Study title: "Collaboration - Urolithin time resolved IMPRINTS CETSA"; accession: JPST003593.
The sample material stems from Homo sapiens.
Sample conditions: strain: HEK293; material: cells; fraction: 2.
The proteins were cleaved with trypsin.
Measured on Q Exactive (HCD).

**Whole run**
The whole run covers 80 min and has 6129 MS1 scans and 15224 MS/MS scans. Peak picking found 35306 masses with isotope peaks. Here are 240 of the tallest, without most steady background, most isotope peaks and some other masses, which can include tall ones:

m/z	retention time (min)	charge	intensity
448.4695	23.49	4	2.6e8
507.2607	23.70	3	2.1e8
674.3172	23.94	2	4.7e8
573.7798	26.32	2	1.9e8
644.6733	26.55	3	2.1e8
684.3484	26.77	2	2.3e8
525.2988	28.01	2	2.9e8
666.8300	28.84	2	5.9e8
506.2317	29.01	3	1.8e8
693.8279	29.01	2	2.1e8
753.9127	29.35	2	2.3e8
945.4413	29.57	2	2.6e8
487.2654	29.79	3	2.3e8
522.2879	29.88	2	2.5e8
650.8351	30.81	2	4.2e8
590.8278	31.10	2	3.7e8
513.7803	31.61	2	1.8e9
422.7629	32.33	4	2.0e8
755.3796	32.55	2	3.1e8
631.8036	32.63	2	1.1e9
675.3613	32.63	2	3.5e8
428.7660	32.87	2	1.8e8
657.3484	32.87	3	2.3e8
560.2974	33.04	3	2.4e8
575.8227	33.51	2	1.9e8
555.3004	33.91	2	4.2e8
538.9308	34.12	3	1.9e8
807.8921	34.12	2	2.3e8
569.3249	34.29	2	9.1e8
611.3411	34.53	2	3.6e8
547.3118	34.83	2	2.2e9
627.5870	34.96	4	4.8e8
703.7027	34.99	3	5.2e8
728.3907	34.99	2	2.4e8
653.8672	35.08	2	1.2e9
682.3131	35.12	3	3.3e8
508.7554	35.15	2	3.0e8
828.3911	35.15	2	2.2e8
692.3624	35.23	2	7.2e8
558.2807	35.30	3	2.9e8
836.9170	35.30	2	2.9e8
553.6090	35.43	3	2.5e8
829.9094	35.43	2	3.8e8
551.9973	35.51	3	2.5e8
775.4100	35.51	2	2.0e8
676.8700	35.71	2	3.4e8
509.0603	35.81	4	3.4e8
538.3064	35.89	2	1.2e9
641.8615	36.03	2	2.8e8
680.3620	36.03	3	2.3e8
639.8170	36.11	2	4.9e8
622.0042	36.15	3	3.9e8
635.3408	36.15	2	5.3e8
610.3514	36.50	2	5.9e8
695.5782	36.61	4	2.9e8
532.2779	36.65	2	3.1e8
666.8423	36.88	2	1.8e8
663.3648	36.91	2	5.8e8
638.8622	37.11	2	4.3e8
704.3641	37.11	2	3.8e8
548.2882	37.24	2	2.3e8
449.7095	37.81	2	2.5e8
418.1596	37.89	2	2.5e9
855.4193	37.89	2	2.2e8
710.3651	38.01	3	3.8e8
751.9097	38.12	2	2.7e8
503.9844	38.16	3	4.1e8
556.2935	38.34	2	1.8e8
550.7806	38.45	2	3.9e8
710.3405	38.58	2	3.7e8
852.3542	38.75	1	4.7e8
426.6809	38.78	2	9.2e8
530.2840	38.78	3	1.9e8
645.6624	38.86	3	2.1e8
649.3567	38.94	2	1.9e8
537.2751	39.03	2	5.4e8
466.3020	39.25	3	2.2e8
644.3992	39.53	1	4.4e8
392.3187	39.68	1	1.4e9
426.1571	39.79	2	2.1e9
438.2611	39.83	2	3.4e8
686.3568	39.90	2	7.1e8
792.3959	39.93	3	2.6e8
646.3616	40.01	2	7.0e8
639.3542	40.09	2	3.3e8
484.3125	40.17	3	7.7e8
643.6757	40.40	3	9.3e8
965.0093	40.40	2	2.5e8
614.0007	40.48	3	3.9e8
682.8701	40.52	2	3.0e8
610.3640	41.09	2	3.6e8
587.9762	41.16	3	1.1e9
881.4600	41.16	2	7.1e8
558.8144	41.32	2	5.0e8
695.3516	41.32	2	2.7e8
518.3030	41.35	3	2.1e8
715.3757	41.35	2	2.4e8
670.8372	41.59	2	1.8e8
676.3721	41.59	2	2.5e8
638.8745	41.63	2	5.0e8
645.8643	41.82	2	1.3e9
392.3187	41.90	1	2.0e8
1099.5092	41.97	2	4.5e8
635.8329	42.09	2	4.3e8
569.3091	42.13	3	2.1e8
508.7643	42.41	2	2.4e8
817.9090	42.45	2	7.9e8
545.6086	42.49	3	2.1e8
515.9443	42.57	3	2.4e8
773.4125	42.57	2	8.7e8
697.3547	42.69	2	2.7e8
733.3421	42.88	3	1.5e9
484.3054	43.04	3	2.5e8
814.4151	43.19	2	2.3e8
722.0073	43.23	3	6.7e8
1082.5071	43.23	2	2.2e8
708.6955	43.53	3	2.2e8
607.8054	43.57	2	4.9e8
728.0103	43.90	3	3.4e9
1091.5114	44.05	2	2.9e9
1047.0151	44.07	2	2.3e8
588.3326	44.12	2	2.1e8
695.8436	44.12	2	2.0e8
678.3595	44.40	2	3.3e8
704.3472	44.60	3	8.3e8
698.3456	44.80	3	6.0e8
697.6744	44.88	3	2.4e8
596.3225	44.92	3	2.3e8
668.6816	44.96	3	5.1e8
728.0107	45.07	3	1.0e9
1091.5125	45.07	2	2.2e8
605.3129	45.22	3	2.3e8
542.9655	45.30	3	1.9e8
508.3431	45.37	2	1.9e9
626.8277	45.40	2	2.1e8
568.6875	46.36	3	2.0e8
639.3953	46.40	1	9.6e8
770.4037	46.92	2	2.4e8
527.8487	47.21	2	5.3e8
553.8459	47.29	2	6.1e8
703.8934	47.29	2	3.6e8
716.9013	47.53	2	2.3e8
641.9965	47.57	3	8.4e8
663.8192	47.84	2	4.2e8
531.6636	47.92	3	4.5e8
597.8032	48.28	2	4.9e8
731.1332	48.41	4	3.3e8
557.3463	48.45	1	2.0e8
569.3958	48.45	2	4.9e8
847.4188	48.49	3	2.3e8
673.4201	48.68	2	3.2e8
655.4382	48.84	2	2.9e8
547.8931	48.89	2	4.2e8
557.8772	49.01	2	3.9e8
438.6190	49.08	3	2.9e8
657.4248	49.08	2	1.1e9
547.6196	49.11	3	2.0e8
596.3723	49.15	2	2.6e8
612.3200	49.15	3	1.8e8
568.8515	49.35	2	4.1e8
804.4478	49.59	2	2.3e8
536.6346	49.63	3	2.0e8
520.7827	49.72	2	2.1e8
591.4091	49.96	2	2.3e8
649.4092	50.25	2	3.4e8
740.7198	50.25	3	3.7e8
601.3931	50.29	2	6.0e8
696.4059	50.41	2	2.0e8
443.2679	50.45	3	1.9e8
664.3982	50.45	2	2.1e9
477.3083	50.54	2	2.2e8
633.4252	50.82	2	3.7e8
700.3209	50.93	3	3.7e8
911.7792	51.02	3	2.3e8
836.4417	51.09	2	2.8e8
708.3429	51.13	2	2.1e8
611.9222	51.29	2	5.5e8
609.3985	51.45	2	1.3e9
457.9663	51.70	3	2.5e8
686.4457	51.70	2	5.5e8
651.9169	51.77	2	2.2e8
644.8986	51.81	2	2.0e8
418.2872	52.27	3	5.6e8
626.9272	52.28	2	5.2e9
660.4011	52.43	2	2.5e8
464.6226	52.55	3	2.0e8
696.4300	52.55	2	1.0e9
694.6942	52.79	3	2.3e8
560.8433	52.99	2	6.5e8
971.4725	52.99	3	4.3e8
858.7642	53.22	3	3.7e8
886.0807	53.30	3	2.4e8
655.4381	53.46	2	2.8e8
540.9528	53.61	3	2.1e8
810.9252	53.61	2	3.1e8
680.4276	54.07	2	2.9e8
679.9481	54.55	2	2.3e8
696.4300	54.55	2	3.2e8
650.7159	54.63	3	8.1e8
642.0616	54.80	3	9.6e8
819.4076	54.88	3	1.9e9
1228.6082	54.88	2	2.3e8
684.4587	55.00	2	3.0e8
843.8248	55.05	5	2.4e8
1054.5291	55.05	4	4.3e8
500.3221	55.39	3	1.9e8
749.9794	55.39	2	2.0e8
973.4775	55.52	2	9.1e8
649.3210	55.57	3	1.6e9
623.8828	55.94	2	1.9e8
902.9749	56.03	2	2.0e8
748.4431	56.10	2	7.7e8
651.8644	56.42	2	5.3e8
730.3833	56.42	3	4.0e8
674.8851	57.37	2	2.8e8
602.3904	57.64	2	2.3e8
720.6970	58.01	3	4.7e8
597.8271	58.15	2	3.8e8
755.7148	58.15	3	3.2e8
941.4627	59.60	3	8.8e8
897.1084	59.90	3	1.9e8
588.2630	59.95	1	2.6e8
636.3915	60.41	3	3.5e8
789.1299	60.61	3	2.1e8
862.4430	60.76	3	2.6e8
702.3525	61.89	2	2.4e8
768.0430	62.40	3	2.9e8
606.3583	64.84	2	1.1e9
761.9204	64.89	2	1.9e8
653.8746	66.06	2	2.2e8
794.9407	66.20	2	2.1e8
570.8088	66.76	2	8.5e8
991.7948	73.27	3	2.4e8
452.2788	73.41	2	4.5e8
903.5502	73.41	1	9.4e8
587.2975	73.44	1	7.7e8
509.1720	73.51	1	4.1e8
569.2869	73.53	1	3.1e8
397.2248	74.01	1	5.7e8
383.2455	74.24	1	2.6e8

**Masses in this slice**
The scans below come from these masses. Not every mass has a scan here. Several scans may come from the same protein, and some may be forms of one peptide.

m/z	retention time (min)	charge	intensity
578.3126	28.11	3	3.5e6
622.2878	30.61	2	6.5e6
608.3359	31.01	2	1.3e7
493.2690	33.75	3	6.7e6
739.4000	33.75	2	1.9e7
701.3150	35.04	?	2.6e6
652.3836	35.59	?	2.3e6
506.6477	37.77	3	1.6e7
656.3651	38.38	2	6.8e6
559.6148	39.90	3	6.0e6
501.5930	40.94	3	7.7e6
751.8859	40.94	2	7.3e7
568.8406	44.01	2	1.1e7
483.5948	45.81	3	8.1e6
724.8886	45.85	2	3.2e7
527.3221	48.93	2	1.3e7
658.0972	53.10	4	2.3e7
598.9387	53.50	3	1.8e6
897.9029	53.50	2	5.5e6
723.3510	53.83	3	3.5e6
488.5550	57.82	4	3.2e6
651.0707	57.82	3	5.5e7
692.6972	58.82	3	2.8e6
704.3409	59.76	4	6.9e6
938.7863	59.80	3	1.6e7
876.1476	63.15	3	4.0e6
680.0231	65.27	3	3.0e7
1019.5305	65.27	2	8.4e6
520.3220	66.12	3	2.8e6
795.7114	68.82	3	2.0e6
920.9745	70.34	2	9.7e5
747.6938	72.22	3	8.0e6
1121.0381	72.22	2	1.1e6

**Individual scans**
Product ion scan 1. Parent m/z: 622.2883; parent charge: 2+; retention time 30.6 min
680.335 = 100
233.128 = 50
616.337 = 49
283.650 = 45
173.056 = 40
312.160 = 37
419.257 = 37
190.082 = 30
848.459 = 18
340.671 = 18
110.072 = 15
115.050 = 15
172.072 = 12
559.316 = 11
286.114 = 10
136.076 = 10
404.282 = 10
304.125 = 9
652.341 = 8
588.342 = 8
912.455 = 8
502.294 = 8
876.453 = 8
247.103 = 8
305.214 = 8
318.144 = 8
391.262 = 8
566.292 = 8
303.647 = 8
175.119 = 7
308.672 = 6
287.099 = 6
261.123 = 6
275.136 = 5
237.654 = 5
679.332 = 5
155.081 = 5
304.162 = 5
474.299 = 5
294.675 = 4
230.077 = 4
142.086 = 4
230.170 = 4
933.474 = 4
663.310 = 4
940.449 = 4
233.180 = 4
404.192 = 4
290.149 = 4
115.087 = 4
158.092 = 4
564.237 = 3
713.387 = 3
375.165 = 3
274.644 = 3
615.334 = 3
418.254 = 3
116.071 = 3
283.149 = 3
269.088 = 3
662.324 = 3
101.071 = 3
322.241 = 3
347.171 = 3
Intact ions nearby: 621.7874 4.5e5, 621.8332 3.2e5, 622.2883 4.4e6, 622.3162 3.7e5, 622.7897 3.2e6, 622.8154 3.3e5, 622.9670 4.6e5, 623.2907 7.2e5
Assignments:
y1-H2O	115.050
imm Y	136.076
y2-H2O	172.072
y2-NH3	173.056
y2	190.082
y3-NH3	230.077
y3	247.103
y4-H2O	286.114
y4-NH3	287.099
y4	304.125
whole tag	305.214
internal-GPY	318.144
internal-GGPY	375.165
a1	391.262
b1	419.257
b2-CH4SO	502.294
b3-CH4SO	559.316
y6	564.237
b2	566.292
b4-CH4SO	616.337
a4	652.341
b4-H2O	662.324
b4-NH3	663.310
b4	680.335
b5-CH4SO	713.387
b6-CH4SO	876.453
a6	912.455
b7-CH4SO	933.474
b6	940.449
Call: [TMTpro]-NM[Oxidation]GGPYGGGN [high]

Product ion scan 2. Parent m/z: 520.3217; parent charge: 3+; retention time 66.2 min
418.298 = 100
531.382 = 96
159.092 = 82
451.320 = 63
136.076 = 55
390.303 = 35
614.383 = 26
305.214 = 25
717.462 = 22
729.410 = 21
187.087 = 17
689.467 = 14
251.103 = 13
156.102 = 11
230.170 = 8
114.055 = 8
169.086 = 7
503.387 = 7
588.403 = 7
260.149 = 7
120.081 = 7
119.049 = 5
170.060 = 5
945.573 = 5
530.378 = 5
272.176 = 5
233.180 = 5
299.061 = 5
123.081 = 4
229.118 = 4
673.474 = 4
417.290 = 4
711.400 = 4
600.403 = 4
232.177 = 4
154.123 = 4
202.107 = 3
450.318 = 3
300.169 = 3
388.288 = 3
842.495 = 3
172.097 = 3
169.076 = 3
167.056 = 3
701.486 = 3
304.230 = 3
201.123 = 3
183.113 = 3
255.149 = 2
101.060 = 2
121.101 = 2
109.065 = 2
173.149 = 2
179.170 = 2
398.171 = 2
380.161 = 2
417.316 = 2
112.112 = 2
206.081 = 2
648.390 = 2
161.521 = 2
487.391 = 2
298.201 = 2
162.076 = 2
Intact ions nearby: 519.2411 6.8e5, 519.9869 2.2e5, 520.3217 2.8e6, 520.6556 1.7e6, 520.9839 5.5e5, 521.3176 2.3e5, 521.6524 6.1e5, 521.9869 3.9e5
Assignments:
imm Y	136.076
imm W	159.092
internal-LD-CO	201.123
internal-LD	229.118
internal-LW-CO	272.176
internal-LW	300.169
whole tag	305.214
a1	390.303
b1	418.298
y1	451.320
a2	503.387
b2	531.382
y2	614.383
a3	689.467
y3-H2O	711.400
b3	717.462
y3	729.410
y4	842.495
b5	945.573
Call: [TMTpro]-ILWLDYK[TMTpro] [high]

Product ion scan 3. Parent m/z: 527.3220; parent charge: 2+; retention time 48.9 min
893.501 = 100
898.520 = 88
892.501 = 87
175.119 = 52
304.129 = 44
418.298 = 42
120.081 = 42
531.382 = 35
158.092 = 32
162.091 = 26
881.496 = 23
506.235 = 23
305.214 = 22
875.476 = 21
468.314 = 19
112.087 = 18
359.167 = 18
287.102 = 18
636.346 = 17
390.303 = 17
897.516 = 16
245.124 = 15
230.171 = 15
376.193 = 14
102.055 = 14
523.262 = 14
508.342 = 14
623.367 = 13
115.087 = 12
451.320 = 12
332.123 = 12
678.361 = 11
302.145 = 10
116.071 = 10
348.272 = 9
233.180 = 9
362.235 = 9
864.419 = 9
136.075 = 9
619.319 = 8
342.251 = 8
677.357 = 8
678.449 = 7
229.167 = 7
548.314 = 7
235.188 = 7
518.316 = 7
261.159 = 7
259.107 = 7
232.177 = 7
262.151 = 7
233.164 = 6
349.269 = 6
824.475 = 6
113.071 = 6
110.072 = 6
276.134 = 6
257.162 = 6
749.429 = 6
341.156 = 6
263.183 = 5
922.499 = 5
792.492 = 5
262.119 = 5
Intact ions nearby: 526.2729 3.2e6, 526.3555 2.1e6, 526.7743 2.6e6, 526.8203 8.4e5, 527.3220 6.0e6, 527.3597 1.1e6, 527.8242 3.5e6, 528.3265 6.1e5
Assignments:
imm R-NH3	112.087
imm F	120.081
y1-NH3	158.092
y1	175.119
y2-NH3	245.124
internal-FGG	262.119
y2	262.151
y3-NH3	302.145
whole tag	305.214
y4-NH3	359.167
y4	376.193
a1	390.303
b1	418.298
y5-NH3	506.235
prec-H2O^2+	518.316
y5	523.262
b2	531.382
y6-NH3	619.319
y6	636.346
b3	678.449
b5	792.492
Call: [TMTpro]-LLFGGSR [high]

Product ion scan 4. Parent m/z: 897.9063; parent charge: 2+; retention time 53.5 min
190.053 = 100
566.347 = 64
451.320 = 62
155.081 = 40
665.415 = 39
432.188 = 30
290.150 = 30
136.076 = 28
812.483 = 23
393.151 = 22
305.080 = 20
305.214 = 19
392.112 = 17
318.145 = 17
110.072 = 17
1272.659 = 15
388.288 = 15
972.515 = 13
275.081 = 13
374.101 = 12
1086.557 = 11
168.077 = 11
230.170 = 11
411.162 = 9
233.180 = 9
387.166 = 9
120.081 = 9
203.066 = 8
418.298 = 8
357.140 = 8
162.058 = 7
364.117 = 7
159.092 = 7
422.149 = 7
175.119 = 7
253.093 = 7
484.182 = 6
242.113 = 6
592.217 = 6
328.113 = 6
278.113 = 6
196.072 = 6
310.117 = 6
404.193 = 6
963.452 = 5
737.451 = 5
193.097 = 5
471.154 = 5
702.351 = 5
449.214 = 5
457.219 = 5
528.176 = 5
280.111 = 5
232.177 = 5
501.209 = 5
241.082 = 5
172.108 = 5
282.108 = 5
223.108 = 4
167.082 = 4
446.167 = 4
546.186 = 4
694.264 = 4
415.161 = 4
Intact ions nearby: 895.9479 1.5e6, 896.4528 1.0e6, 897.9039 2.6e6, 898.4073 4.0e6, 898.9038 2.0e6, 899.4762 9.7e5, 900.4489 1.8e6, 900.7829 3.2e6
Assignments:
imm F	120.081
imm Y	136.076
internal-PG	155.081
a1	162.058
b1	190.053
internal-DS	203.066
b2-CH4SO	241.082
internal-SPG	242.113
internal-NC[Carbamidomethyl]	275.081
internal-YN	278.113
b2	305.080
whole tag	305.214
internal-PGY	318.145
b3-CH4SO	328.113
internal-DSPG	357.140
a3	364.117
b3-H2O	374.101
b3	392.112
internal-NC[Carbamidomethyl]F	422.149
internal-PGYN	432.188
y1	451.320
b4-H2O	471.154
b5-H2O	528.176
b5	546.186
y2	566.347
internal-PGYNC[Carbamidomethyl]	592.217
y3	665.415
y9^2+	702.351
y4	812.483
y5	972.515
y6	1086.557
Call: [Acetyl]-M[Oxidation]DSPGYNC[Carbamidomethyl]FVDK[TMTpro] [high]

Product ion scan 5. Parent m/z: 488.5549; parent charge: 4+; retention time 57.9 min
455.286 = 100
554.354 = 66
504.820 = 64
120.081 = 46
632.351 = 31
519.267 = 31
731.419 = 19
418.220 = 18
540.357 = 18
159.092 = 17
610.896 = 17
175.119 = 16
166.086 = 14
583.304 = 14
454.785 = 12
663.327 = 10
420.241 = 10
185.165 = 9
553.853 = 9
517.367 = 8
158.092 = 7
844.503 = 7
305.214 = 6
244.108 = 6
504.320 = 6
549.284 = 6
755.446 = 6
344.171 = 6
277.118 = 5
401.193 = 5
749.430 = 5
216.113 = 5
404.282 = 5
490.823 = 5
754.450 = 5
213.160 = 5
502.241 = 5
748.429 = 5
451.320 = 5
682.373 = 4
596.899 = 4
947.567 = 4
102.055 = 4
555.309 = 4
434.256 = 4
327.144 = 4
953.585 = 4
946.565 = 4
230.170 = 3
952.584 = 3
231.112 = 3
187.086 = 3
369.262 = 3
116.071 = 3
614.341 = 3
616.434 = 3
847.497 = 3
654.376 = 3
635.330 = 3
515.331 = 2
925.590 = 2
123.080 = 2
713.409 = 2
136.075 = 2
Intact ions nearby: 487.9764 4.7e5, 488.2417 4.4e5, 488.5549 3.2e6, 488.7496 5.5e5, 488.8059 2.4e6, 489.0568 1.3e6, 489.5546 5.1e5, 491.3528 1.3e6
Assignments:
y1-NH3	158.092
imm W	159.092
y1	175.119
internal-VI-CO	185.165
internal-VI	213.160
internal-GW-CO	216.113
internal-GW	244.108
whole tag	305.214
y2-NH3	344.171
b1^2+	369.262
y3-NH3	401.193
y3	418.220
b3^2+	455.286
y4-NH3	502.241
b4^2+	504.820
y4	519.267
b5^2+	554.354
b6^2+	610.896
y5-H2O	614.341
y5	632.351
y6-H2O	713.409
y6	731.419
y7	844.503
Call: [TMTpro]-K[TMTpro]GDVVIVLTGWR [high]

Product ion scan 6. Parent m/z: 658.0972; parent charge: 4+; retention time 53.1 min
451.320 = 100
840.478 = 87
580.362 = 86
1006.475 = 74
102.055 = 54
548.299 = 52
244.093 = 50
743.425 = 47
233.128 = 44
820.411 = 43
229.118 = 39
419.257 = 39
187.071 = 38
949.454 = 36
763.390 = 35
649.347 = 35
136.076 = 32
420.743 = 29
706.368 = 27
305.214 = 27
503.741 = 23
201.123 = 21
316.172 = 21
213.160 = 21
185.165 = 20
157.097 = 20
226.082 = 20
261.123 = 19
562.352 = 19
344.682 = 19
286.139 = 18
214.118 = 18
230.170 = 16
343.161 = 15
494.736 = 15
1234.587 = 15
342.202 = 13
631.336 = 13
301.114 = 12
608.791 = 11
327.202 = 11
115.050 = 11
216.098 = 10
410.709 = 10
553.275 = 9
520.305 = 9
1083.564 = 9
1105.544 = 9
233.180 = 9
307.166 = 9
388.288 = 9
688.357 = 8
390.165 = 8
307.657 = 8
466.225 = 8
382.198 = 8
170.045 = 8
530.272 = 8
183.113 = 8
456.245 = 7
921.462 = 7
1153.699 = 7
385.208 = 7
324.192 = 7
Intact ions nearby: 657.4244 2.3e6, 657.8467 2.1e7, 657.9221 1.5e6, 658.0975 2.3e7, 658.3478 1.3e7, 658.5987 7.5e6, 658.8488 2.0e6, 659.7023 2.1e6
Assignments:
imm E	102.055
internal-GG	115.050
imm Y	136.076
internal-GV	157.097
internal-VL-CO	185.165
internal-GE	187.071
internal-VE-CO	201.123
internal-VL	213.160
internal-VN	214.118
internal-TGG	216.098
internal-NE-H2O	226.082
internal-VE	229.118
internal-PY-CO	233.128
internal-NE	244.093
internal-PY	261.123
internal-EGV	286.139
internal-GGGE	301.114
whole tag	305.214
internal-EVL-H2O	324.192
internal-LVN	327.202
internal-EVL	342.202
internal-VNE	343.161
internal-GVEV	385.208
internal-EPY	390.165
b1	419.257
y4^2+	420.743
y1	451.320
internal-LVNE	456.245
a2	520.305
b2	548.299
y2-H2O	562.352
y2	580.362
b3-H2O	631.336
b3	649.347
b4-H2O	688.357
b4	706.368
y3	743.425
b5	763.390
b6	820.411
y4	840.478
a7	921.462
b7	949.454
b8	1006.475
y6	1083.564
b9	1105.544
b10	1234.587
Call: [TMTpro]-NETGGGEGVEVLVNEPYEK[TMTpro] isolated at M+1 [high]

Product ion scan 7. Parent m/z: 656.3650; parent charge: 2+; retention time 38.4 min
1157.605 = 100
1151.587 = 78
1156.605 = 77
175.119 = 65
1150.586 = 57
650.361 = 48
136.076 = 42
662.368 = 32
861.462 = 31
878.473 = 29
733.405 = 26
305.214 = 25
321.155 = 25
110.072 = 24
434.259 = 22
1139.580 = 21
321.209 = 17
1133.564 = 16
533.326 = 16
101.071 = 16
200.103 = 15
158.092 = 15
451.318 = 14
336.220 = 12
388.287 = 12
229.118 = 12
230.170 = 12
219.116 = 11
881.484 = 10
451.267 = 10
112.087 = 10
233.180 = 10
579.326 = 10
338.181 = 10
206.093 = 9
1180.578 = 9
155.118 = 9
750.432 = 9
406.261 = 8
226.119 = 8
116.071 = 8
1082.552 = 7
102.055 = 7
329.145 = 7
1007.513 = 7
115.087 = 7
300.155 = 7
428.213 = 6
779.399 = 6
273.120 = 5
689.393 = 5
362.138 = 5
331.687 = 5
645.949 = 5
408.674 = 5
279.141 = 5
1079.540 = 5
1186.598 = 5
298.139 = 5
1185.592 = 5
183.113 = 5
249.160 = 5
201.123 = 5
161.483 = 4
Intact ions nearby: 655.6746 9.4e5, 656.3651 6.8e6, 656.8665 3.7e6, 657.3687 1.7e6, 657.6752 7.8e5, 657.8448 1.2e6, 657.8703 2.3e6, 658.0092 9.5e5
Assignments:
imm Q	101.071
imm E	102.055
imm R-NH3	112.087
imm Y	136.076
y1-NH3	158.092
y1	175.119
internal-VEA	300.155
whole tag	305.214
y2-NH3	321.155
internal-EAQ	329.145
y2	338.181
a1	406.261
internal-VEAQ	428.213
b1	434.259
y3	451.267
b2	533.326
y4	579.326
y5	650.361
b3	662.368
b4	733.405
y6	779.399
b5	861.462
y7	878.473
Call: [TMTpro]-EVEAQIYR [high]

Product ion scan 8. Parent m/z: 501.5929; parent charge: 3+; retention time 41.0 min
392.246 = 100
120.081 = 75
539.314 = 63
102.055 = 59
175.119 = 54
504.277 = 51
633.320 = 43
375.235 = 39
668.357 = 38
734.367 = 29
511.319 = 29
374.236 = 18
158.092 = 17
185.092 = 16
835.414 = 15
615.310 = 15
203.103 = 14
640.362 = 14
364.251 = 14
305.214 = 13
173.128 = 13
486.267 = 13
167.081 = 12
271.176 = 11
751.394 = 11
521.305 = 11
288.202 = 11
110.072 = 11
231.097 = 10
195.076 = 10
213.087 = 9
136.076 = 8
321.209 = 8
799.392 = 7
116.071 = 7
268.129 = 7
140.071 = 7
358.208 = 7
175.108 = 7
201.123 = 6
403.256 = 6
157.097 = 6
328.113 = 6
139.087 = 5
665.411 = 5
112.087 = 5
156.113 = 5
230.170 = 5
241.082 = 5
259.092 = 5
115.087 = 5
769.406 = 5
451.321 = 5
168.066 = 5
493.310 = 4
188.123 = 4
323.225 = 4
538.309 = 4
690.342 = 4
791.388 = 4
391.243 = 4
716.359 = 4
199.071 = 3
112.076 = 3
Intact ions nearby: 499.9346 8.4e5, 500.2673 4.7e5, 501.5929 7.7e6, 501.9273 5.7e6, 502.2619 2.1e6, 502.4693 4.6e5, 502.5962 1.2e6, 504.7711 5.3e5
Assignments:
imm E	102.055
imm R-NH3	112.087
imm F	120.081
y1-NH3	158.092
internal-SL-CO	173.128
internal-TT-CO	175.108
y1	175.119
internal-TT-H2O	185.092
y3^2+	188.123
internal-SL	201.123
internal-TT	203.103
internal-ET-H2O	213.087
internal-ET	231.097
internal-EE-H2O	241.082
internal-EE	259.092
y2-NH3	271.176
y2	288.202
whole tag	305.214
y3-NH3	358.208
a1	364.251
y3	375.235
b1	392.246
y4-H2O	486.267
y4	504.277
a2	511.319
b2-H2O	521.305
b2	539.314
y5-H2O	615.310
y5	633.320
a3	640.362
b3	668.357
y6-H2O	716.359
y6	734.367
b4-H2O	751.394
b4	769.406
y7	835.414
Call: [TMTpro]-SFETTEESLR [high]

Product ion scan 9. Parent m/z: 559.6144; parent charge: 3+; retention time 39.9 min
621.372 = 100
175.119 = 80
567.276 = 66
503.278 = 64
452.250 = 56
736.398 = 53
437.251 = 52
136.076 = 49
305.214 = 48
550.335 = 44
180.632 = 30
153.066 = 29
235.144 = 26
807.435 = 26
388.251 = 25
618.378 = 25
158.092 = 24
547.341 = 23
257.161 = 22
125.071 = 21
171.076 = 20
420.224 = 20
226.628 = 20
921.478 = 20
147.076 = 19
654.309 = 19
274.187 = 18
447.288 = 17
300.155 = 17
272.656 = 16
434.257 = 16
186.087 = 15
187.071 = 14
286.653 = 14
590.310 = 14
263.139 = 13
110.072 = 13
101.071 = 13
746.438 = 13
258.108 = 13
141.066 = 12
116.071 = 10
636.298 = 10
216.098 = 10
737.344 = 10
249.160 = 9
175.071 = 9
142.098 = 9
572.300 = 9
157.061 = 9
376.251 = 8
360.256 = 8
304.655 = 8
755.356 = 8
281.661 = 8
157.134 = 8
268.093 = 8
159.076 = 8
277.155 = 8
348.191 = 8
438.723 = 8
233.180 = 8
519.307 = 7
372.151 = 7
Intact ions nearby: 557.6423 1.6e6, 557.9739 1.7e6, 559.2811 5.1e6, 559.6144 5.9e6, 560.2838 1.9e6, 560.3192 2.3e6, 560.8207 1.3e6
Assignments:
imm Y	136.076
y1-NH3	158.092
internal-AD-CO	159.076
y1	175.119
internal-NA	186.087
internal-AD	187.071
internal-TN	216.098
internal-YV-CO	235.144
internal-LY-CO	249.160
y2-NH3	257.161
internal-ADA	258.108
internal-YV	263.139
y2	274.187
internal-LY	277.155
internal-DAL	300.155
whole tag	305.214
internal-ALY	348.191
internal-NADA	372.151
y3-NH3	420.224
y3	437.251
b1	452.250
b2-CH4SO	503.278
y4	550.335
b2	567.276
b3-CH4SO	590.310
y5	621.372
b3-H2O	636.298
b3	654.309
y6	736.398
b4-H2O	737.344
b4	755.356
y7	807.435
y8	921.478
Call: [TMTpro]-M[Oxidation]DSTNADALYVR isolated at M+1 [high]

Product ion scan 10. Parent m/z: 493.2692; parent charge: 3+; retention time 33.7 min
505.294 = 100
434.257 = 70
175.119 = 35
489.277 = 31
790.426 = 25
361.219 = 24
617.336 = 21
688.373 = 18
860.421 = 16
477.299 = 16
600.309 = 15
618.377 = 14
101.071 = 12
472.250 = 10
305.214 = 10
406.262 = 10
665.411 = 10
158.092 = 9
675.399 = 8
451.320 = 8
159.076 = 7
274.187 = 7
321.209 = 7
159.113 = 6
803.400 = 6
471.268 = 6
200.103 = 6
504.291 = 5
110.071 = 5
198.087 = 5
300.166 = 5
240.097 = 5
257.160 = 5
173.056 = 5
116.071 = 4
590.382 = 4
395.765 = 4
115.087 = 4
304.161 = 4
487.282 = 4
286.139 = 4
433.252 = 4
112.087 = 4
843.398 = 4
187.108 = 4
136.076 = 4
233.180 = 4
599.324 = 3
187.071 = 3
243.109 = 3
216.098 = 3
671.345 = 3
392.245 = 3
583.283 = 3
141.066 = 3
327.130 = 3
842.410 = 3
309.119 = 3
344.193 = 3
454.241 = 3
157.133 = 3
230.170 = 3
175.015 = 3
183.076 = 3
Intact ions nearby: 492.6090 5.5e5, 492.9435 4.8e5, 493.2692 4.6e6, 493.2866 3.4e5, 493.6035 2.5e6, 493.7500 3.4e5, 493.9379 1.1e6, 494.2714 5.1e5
Assignments:
imm Q	101.071
imm R-NH3	112.087
y1-NH3	158.092
internal-DA-CO	159.076
internal-SV-CO	159.113
internal-GD	173.056
y1	175.119
internal-DA	187.071
internal-SV	187.108
internal-QS-H2O	198.087
internal-AQ	200.103
internal-QS	216.098
y2-NH3	257.160
y2	274.187
internal-LGD	286.139
y5-H2O^2+	300.166
whole tag	305.214
y3-NH3	344.193
y3	361.219
a1	406.262
b1	434.257
y4-H2O	471.268
y4-NH3	472.250
a2	477.299
b2-H2O	487.282
y4	489.277
b2	505.294
a3	590.382
y5-H2O	599.324
y5-NH3	600.309
y5	617.336
b3	618.377
y6-NH3	671.345
b4	675.399
y6	688.373
b5	790.426
y7	803.400
y8-H2O	842.410
y8-NH3	843.398
y8	860.421
Call: [TMTpro]-EALGDAQQSVR [high]

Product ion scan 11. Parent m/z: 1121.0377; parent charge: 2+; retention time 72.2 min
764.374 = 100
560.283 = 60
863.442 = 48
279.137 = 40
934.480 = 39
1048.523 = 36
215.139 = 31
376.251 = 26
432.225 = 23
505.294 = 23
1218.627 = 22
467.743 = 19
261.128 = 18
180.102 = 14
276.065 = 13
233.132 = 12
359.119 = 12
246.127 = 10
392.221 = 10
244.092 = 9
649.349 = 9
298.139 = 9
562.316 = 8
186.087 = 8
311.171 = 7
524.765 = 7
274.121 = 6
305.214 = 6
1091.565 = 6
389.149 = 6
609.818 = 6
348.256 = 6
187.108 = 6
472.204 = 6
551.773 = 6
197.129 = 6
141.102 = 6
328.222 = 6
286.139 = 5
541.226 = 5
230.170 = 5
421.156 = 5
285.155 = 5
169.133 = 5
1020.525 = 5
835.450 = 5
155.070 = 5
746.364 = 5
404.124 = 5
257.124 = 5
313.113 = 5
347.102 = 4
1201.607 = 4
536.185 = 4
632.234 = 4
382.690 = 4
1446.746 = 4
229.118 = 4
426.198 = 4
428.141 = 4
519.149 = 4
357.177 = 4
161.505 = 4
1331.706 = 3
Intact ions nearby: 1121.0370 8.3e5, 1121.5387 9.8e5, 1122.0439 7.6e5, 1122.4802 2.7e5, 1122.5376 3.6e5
Assignments:
internal-AN	186.087
y2-CH4SO	215.139
internal-LD	229.118
internal-DGA	244.092
internal-C[Carbamidomethyl]I-CO	246.127
internal-ANA	257.124
y2-H2O	261.128
internal-C[Carbamidomethyl]I	274.121
internal-DC[Carbamidomethyl]	276.065
y2	279.137
internal-VAN	285.155
internal-DVA	286.139
whole tag	305.214
y3-CH4SO	328.222
internal-ADC[Carbamidomethyl]	347.102
a1	348.256
internal-LDGA	357.177
internal-DGAD	359.119
b1	376.251
internal-DC[Carbamidomethyl]I	389.149
y3	392.221
internal-GADC[Carbamidomethyl]	404.124
internal-C[Carbamidomethyl]IM[Oxidation]	421.156
b2	505.294
internal-DC[Carbamidomethyl]IM[Oxidation]	536.185
b3	562.316
b4	649.349
b5-H2O	746.364
b5	764.374
a6	835.450
b6	863.442
b7	934.480
a8	1020.525
b8	1048.523
b10-NH3	1201.607
b10	1218.627
b11	1331.706
b12	1446.746
Call: [TMTpro]-AEGSDVANAVLDGADC[Carbamidomethyl]IM[Oxidation]L [high]

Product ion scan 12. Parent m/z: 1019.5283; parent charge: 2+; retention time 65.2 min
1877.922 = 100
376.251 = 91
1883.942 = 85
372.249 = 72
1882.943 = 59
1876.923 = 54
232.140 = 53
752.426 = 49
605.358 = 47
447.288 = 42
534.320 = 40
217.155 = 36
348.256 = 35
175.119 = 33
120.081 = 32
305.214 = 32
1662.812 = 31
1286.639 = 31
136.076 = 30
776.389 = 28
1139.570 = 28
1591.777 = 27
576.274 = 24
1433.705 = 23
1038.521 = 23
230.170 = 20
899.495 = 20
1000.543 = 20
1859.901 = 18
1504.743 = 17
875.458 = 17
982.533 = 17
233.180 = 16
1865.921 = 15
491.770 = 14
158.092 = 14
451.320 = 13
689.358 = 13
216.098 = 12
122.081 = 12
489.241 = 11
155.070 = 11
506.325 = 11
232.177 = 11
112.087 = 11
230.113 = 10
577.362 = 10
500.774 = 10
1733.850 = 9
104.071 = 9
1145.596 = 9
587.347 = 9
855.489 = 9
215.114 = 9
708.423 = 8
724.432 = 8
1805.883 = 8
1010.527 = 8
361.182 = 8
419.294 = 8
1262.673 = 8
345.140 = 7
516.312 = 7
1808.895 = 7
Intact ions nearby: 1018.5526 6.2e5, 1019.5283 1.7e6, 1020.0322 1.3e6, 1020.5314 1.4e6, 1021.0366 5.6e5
Assignments:
imm R-NH3	112.087
imm F	120.081
imm Y	136.076
y1-NH3	158.092
y1	175.119
y2-NH3	215.114
internal-SQ	216.098
internal-ASA	230.113
y2	232.140
whole tag	305.214
internal-SQE	345.140
a1	348.256
y3	361.182
b1	376.251
a2	419.294
b2	447.288
y4	489.241
a3	506.325
b3-H2O	516.312
b3	534.320
y5	576.274
a4	577.362
b4-H2O	587.347
b4	605.358
y6	689.358
a5	724.432
b5	752.426
y7	776.389
y8	875.458
b6	899.495
b7-H2O	982.533
b7	1000.543
prec-H2O^2+	1010.527
y9	1038.521
y10	1139.570
b8-H2O	1145.596
b9	1262.673
y11	1286.639
y12	1433.705
y13	1504.743
y14	1591.777
y15	1662.812
Call: [TMTpro]-AASAFFTYVSLSQEGR [high]

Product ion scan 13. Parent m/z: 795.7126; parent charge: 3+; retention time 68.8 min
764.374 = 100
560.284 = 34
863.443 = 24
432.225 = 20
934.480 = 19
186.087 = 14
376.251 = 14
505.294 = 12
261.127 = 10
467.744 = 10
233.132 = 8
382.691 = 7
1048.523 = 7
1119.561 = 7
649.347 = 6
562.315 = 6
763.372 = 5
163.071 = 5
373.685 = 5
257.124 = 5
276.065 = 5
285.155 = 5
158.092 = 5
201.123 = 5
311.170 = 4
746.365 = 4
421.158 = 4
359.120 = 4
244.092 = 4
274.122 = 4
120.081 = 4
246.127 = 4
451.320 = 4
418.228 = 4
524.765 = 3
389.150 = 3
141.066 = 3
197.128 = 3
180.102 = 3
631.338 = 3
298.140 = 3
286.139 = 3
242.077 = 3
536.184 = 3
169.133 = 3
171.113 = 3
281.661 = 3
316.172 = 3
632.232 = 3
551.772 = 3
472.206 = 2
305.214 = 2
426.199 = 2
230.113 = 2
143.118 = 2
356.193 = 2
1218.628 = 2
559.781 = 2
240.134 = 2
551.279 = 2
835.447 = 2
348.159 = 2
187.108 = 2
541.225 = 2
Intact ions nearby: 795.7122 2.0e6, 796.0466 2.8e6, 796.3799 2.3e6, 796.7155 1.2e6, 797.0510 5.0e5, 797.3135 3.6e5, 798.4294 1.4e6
Relative to scan 11, this peptide measures about 144.06 Da heavier. Shared peaks include scan 11's b2, b3, b4, b5, b6, b7, b8 and b10.
Assignments:
internal-VA-CO	143.118
internal-AN-CO	158.092
y2	163.071
internal-VA	171.113
internal-AN	186.087
internal-LS	201.123
internal-IM[Oxidation]-CO	233.132
internal-DGA	244.092
internal-C[Carbamidomethyl]I-CO	246.127
internal-ANA	257.124
internal-IM[Oxidation]	261.127
internal-C[Carbamidomethyl]I	274.122
internal-DC[Carbamidomethyl]	276.065
internal-VAN	285.155
internal-DVA	286.139
whole tag	305.214
internal-M[Oxidation]LS	348.159
internal-VANA	356.193
internal-DGAD	359.120
b1	376.251
internal-DC[Carbamidomethyl]I	389.150
internal-C[Carbamidomethyl]IM[Oxidation]	421.158
b2	505.294
internal-DC[Carbamidomethyl]IM[Oxidation]	536.184
b3	562.315
b4-H2O	631.338
b4	649.347
b5-H2O	746.365
b5	764.374
a6	835.447
b6	863.443
b7	934.480
b8	1048.523
b9	1119.561
b10	1218.628
Call: [TMTpro]-AEGSDVANAVLDGADC[Carbamidomethyl]IM[Oxidation]LSG [high]

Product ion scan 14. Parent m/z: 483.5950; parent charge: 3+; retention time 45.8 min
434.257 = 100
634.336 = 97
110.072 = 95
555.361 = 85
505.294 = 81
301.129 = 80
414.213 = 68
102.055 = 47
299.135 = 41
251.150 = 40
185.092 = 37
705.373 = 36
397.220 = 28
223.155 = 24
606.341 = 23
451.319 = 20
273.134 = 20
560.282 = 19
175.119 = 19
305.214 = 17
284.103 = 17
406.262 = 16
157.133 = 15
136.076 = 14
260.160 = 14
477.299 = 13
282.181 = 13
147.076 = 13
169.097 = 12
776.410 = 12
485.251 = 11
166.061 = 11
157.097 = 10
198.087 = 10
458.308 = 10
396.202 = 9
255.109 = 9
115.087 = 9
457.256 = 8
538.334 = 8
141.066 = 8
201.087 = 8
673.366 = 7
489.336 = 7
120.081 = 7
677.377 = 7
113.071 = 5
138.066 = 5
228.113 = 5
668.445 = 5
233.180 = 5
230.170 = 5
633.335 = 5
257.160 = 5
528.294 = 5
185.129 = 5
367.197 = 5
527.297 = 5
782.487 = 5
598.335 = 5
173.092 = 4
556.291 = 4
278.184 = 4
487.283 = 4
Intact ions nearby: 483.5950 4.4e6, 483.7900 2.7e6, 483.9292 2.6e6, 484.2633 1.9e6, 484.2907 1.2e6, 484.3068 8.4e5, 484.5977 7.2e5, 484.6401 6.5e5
Assignments:
imm E	102.055
imm H	110.072
imm Y	136.076
y1	147.076
internal-AI-CO	157.133
internal-AE-CO	173.092
internal-AI	185.129
internal-AE	201.087
internal-HL-CO	223.155
internal-HL	251.150
y2	260.160
internal-YH-CO	273.134
internal-YH	301.129
whole tag	305.214
y3	397.220
a1	406.262
internal-IYH	414.213
b1	434.257
a2	477.299
internal-AIYH	485.251
b2-H2O	487.283
b2	505.294
internal-IYHL	527.297
y4	560.282
a3	606.341
b3	634.336
y5	673.366
a4	677.377
b4	705.373
b5	776.410
Call: [TMTpro]-EAEAAIYHLQ [high]

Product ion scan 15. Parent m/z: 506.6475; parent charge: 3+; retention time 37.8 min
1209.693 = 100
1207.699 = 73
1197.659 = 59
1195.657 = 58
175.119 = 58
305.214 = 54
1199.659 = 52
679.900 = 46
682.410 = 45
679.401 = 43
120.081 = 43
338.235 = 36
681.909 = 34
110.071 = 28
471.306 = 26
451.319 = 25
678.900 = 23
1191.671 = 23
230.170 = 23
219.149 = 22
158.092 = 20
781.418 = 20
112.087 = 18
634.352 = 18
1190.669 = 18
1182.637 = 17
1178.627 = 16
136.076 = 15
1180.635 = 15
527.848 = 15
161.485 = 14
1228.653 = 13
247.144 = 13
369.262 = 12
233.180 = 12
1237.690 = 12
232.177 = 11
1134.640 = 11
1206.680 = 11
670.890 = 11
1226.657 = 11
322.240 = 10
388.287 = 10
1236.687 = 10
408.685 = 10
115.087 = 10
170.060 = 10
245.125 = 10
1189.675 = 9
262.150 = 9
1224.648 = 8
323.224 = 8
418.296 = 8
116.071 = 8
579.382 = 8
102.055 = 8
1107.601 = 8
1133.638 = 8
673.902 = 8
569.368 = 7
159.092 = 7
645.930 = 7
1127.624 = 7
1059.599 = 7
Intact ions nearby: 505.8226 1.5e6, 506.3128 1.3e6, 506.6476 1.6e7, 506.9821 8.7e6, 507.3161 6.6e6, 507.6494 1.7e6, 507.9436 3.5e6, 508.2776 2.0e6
Assignments:
imm R-NH3	112.087
imm F	120.081
y1-NH3	158.092
y1	175.119
y2-NH3	245.125
y2	262.150
whole tag	305.214
b1^2+	369.262
b3^2+	471.306
b4^2+	527.848
b5-H2O^2+	569.368
y6	634.352
y7	781.418
Call: [TMTpro]-K[TMTpro]FGLTTSR [high]

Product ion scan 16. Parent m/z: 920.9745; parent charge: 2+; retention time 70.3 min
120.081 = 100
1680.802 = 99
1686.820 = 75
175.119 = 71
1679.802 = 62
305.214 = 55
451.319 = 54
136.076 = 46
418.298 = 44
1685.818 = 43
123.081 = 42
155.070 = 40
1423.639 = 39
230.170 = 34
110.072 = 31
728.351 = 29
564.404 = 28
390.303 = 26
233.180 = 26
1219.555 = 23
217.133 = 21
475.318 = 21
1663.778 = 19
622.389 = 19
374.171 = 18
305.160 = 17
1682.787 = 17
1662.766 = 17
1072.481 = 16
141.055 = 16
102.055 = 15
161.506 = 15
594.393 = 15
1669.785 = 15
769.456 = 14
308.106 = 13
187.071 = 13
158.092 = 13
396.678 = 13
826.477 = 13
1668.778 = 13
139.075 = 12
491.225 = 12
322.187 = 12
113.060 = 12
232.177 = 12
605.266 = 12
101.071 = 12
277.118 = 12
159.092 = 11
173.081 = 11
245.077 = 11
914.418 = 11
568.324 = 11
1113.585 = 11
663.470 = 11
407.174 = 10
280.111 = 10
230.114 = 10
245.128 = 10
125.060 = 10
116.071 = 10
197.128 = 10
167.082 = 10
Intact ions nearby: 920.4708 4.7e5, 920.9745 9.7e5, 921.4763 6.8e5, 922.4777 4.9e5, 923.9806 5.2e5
Assignments:
imm E	102.055
imm F	120.081
y1-NH3	158.092
y1	175.119
y2-NH3	305.160
whole tag	305.214
y2	322.187
a1	390.303
internal-C[Carbamidomethyl]FV	407.174
b1	418.298
b2	475.318
y4	568.324
a3	594.393
b3	622.389
y5	728.351
b4	769.456
b5	826.477
y7	914.418
y9	1072.481
b8	1113.585
y10	1219.555
y12	1423.639
Call: [TMTpro]-LGFFGTGEC[Carbamidomethyl]FVFR [high]

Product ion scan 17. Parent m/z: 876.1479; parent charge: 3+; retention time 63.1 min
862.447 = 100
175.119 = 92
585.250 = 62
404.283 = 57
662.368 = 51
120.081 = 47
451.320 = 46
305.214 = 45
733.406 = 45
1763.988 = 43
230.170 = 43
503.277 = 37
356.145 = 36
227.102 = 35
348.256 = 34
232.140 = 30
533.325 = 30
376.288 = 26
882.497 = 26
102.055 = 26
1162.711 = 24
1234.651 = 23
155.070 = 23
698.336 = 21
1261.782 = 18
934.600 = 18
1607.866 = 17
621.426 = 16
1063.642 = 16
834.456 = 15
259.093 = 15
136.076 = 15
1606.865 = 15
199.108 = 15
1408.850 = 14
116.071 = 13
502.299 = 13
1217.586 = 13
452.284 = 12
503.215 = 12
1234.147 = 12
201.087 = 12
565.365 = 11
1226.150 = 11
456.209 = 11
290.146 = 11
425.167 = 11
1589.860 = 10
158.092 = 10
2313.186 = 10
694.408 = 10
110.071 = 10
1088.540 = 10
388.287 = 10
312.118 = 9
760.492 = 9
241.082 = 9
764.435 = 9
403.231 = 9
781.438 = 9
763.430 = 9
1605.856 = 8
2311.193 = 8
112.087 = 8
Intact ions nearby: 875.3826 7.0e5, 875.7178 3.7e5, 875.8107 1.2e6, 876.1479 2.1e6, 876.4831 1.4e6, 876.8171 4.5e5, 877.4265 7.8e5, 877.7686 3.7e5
Assignments:
imm E	102.055
imm R-NH3	112.087
imm F	120.081
y1-NH3	158.092
y1	175.119
internal-EP-CO	199.108
internal-EA	201.087
internal-EP	227.102
internal-EE-H2O	241.082
internal-EE	259.093
y2	290.146
whole tag	305.214
internal-EPE	356.145
a1	376.288
y3	403.231
b1	404.283
y4	502.299
internal-PEEF	503.215
b2	533.325
b3	662.368
b4	733.406
internal-VVEK[TMTpro]	760.492
a5	834.456
b5	862.447
y12^2+	882.497
y5	934.600
y6	1063.642
b7	1088.540
y7	1162.711
b8	1217.586
b16^2+	1226.150
y8	1261.782
y9	1408.850
y12	1763.988
Call: [TMTpro]-VEEAEPEEFVVEK[TMTpro]VLDR isolated at M+1 [high]

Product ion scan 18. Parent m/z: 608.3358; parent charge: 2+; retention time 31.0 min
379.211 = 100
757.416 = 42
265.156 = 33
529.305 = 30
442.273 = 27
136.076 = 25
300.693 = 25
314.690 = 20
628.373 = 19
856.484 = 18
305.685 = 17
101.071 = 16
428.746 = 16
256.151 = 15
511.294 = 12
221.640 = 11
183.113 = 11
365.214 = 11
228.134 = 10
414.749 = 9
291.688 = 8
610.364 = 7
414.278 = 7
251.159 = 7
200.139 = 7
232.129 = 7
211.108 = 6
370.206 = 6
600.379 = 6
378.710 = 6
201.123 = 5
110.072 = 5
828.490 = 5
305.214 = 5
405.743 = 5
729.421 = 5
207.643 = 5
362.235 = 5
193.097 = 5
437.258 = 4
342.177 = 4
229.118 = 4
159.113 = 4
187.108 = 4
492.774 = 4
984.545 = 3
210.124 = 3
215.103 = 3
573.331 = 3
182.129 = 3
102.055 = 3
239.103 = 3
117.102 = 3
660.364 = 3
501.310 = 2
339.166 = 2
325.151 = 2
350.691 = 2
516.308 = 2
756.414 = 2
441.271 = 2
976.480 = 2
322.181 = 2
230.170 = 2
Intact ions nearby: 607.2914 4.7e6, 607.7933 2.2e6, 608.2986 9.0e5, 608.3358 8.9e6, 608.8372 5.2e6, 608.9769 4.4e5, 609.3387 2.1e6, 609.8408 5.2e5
Assignments:
imm Q	101.071
imm E	102.055
imm H	110.072
internal-SV-CO	159.113
internal-SV	187.108
internal-VQ-CO	200.139
internal-VE-CO	201.123
internal-VE-H2O	211.108
y2-NH3	215.103
internal-VQ	228.134
internal-VE	229.118
y2	232.129
whole tag	305.214
y3-H2O	342.177
b4-H2O^2+	370.206
b4^2+	379.211
a1	414.278
b5^2+	428.746
b1	442.273
b6^2+	492.774
a2	501.310
b2-H2O	511.294
b2	529.305
a3	600.379
b3-H2O	610.364
b3	628.373
a4	729.421
b4	757.416
a5	828.490
b5	856.484
b6	984.545
Call: [TMTpro]-HSVEVQVN [high]

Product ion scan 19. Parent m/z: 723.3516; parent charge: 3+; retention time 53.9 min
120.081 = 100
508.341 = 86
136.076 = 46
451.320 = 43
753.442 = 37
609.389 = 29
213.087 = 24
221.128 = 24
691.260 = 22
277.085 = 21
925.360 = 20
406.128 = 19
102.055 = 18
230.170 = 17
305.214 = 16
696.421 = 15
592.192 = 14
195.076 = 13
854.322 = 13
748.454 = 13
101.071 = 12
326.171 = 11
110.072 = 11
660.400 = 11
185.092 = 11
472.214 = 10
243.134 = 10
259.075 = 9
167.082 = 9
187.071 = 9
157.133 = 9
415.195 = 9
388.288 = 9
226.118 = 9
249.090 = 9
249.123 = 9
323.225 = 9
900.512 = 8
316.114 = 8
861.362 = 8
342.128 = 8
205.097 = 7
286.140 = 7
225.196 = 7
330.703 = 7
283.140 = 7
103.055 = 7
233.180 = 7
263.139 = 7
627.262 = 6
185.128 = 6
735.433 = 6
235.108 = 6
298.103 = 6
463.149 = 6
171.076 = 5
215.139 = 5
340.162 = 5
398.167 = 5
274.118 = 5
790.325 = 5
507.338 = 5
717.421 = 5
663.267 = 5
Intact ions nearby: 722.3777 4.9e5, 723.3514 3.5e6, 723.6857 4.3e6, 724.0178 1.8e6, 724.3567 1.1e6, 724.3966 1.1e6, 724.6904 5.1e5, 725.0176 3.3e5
Assignments:
imm E	102.055
imm F	120.081
imm Y	136.076
internal-AI-CO	157.133
internal-AI	185.128
internal-EG	187.071
internal-FG	205.097
b2-CH4SO	213.087
internal-IE-CO	215.139
internal-TF-CO	221.128
internal-YA	235.108
internal-IE	243.134
a2	249.090
internal-TF	249.123
b2-H2O	259.075
internal-VY	263.139
b2	277.085
internal-GEV	286.140
internal-EEG-H2O	298.103
whole tag	305.214
internal-EEG	316.114
b3-CH4SO	342.128
b3	406.128
y1	451.320
b4	463.149
y2	508.341
b5	592.192
y3	609.389
b6-CH4SO	627.262
a6	663.267
b6	691.260
y4	696.421
y5-H2O	735.433
y5	753.442
b7-CH4SO	790.325
b7	854.322
b8-CH4SO	861.362
y6	900.512
b8	925.360
Call: M[Oxidation]EEGEVYAIETFGSTGK[TMTpro] [high]

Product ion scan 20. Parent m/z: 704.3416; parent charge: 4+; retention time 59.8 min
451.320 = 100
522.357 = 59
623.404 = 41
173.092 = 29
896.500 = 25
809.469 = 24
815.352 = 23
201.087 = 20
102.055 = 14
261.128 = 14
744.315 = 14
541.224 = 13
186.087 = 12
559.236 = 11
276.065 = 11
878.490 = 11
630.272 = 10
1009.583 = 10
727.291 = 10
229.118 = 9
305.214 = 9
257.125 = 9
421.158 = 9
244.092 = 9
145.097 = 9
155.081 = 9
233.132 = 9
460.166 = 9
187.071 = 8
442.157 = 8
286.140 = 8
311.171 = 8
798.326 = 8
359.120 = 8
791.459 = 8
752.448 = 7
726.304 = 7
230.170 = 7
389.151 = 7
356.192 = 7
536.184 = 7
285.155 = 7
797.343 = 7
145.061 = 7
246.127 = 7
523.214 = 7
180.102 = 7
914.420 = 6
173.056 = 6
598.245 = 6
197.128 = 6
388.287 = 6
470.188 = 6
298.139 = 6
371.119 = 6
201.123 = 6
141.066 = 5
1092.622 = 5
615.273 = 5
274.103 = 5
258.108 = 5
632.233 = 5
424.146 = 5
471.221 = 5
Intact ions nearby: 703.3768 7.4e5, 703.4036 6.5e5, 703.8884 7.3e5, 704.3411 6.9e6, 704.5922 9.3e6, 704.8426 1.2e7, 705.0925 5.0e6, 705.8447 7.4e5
Assignments:
imm E	102.055
internal-GS	145.061
internal-DG	173.056
a2	173.092
internal-AN	186.087
internal-EG	187.071
b2	201.087
internal-LS	201.123
internal-LD	229.118
internal-IM[Oxidation]-CO	233.132
internal-DGA	244.092
internal-ANA	257.125
b3	258.108
internal-IM[Oxidation]	261.128
internal-EGS	274.103
internal-DC[Carbamidomethyl]	276.065
internal-VAN	285.155
internal-DVA	286.140
whole tag	305.214
internal-VANA	356.192
internal-DGAD	359.120
internal-DC[Carbamidomethyl]I	389.151
internal-C[Carbamidomethyl]IM[Oxidation]	421.158
b5-H2O	442.157
y1	451.320
b5	460.166
y2	522.357
internal-DC[Carbamidomethyl]IM[Oxidation]	536.184
b6-H2O	541.224
b6	559.236
y3	623.404
b7	630.272
b8-H2O	726.304
b8-NH3	727.291
b8	744.315
y4	752.448
y5-H2O	791.459
b9-H2O	797.343
b9-NH3	798.326
y5	809.469
b9	815.352
y6-H2O	878.490
y6	896.500
b10	914.420
y7	1009.583
y8-CH4SO	1092.622
Call: AEGSDVANAVLDGADC[Carbamidomethyl]IM[Oxidation]LSGETAK[TMTpro] [high]

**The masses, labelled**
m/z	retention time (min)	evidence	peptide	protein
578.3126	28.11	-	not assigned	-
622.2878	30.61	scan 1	[TMTpro]-NM[Oxidation]GGPYGGGN	HNRNPA2B1
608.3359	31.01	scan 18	[TMTpro]-HSVEVQVN	ACOT7 (or a close relative)
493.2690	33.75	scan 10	[TMTpro]-EALGDAQQSVR	DNAJC7
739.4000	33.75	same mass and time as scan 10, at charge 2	[TMTpro]-EALGDAQQSVR	DNAJC7
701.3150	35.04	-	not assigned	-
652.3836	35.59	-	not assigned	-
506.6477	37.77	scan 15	[TMTpro]-K[TMTpro]FGLTTSR	MCM5
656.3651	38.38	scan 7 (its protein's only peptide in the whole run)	[TMTpro]-EVEAQIYR	MTX3 (rests on one peptide)
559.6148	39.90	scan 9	[TMTpro]-M[Oxidation]DSTNADALYVR isolated at M+1	DNAJC7
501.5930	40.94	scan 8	[TMTpro]-SFETTEESLR	HNRNPA2B1
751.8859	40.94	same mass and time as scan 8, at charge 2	[TMTpro]-SFETTEESLR	HNRNPA2B1
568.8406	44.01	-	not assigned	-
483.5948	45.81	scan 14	[TMTpro]-EAEAAIYHLQ	PKM
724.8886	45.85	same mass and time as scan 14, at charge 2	[TMTpro]-EAEAAIYHLQ	PKM
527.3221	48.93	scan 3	[TMTpro]-LLFGGSR	MCM5
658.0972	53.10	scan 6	[TMTpro]-NETGGGEGVEVLVNEPYEK[TMTpro] isolated at M+1	PITPNA
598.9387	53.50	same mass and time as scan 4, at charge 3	[Acetyl]-M[Oxidation]DSPGYNC[Carbamidomethyl]FVDK[TMTpro]	TBC1D24
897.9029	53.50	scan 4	[Acetyl]-M[Oxidation]DSPGYNC[Carbamidomethyl]FVDK[TMTpro]	TBC1D24
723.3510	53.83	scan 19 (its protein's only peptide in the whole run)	M[Oxidation]EEGEVYAIETFGSTGK[TMTpro]	METAP2 (rests on one peptide)
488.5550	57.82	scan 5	[TMTpro]-K[TMTpro]GDVVIVLTGWR	PKM
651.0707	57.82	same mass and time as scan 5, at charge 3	[TMTpro]-K[TMTpro]GDVVIVLTGWR	PKM
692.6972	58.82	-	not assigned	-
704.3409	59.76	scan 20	AEGSDVANAVLDGADC[Carbamidomethyl]IM[Oxidation]LSGETAK[TMTpro]	PKM
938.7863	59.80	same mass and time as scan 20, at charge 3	AEGSDVANAVLDGADC[Carbamidomethyl]IM[Oxidation]LSGETAK[TMTpro]	PKM
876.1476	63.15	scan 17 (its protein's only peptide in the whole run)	[TMTpro]-VEEAEPEEFVVEK[TMTpro]VLDR isolated at M+1	CBX3 (rests on one peptide)
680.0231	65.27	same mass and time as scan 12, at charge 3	[TMTpro]-AASAFFTYVSLSQEGR	ACOT7
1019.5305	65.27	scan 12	[TMTpro]-AASAFFTYVSLSQEGR	ACOT7
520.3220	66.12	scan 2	[TMTpro]-ILWLDYK[TMTpro]	PKM
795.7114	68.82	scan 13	[TMTpro]-AEGSDVANAVLDGADC[Carbamidomethyl]IM[Oxidation]LSG	PKM
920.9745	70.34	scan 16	[TMTpro]-LGFFGTGEC[Carbamidomethyl]FVFR	TBC1D24
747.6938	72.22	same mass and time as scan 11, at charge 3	[TMTpro]-AEGSDVANAVLDGADC[Carbamidomethyl]IM[Oxidation]L	PKM
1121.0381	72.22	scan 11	[TMTpro]-AEGSDVANAVLDGADC[Carbamidomethyl]IM[Oxidation]L	PKM

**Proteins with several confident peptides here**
- Scans 1 and 8: 2 peptides of Heterogeneous nuclear ribonucleoproteins A2/B1 (HNRNPA2B1, P22626). These scans cover residues 29-38 and 326-335 of its 353 residues.
- Scans 2, 5, 11, 13, 14 and 20: 6 peptides of Pyruvate kinase PKM (PKM, P14618). These scans cover residues 156-162, 343-367, 384-393 and 505-516 of its 531 residues.
- Scans 3 and 15: 2 peptides of DNA replication licensing factor MCM5 (MCM5, P33992). These scans cover residues 273-280 and 356-362 of its 734 residues.
- Scans 4 and 16: 2 peptides of TBC1 domain family member 24 (TBC1D24, Q9ULP9). These scans cover residues 1-12 and 422-434 of its 559 residues.
- Scans 9 and 10: 2 peptides of DnaJ homolog subfamily C member 7 (DNAJC7, Q99615). These scans cover residues 80-90 and 205-216 of its 494 residues.
- Scans 12 and 18: 2 peptides of Cytosolic acyl coenzyme A thioester hydrolase (ACOT7, O00154). These scans cover residues 134-141 and 325-340 of its 380 residues. 1 of the peptides could also come from a close relative.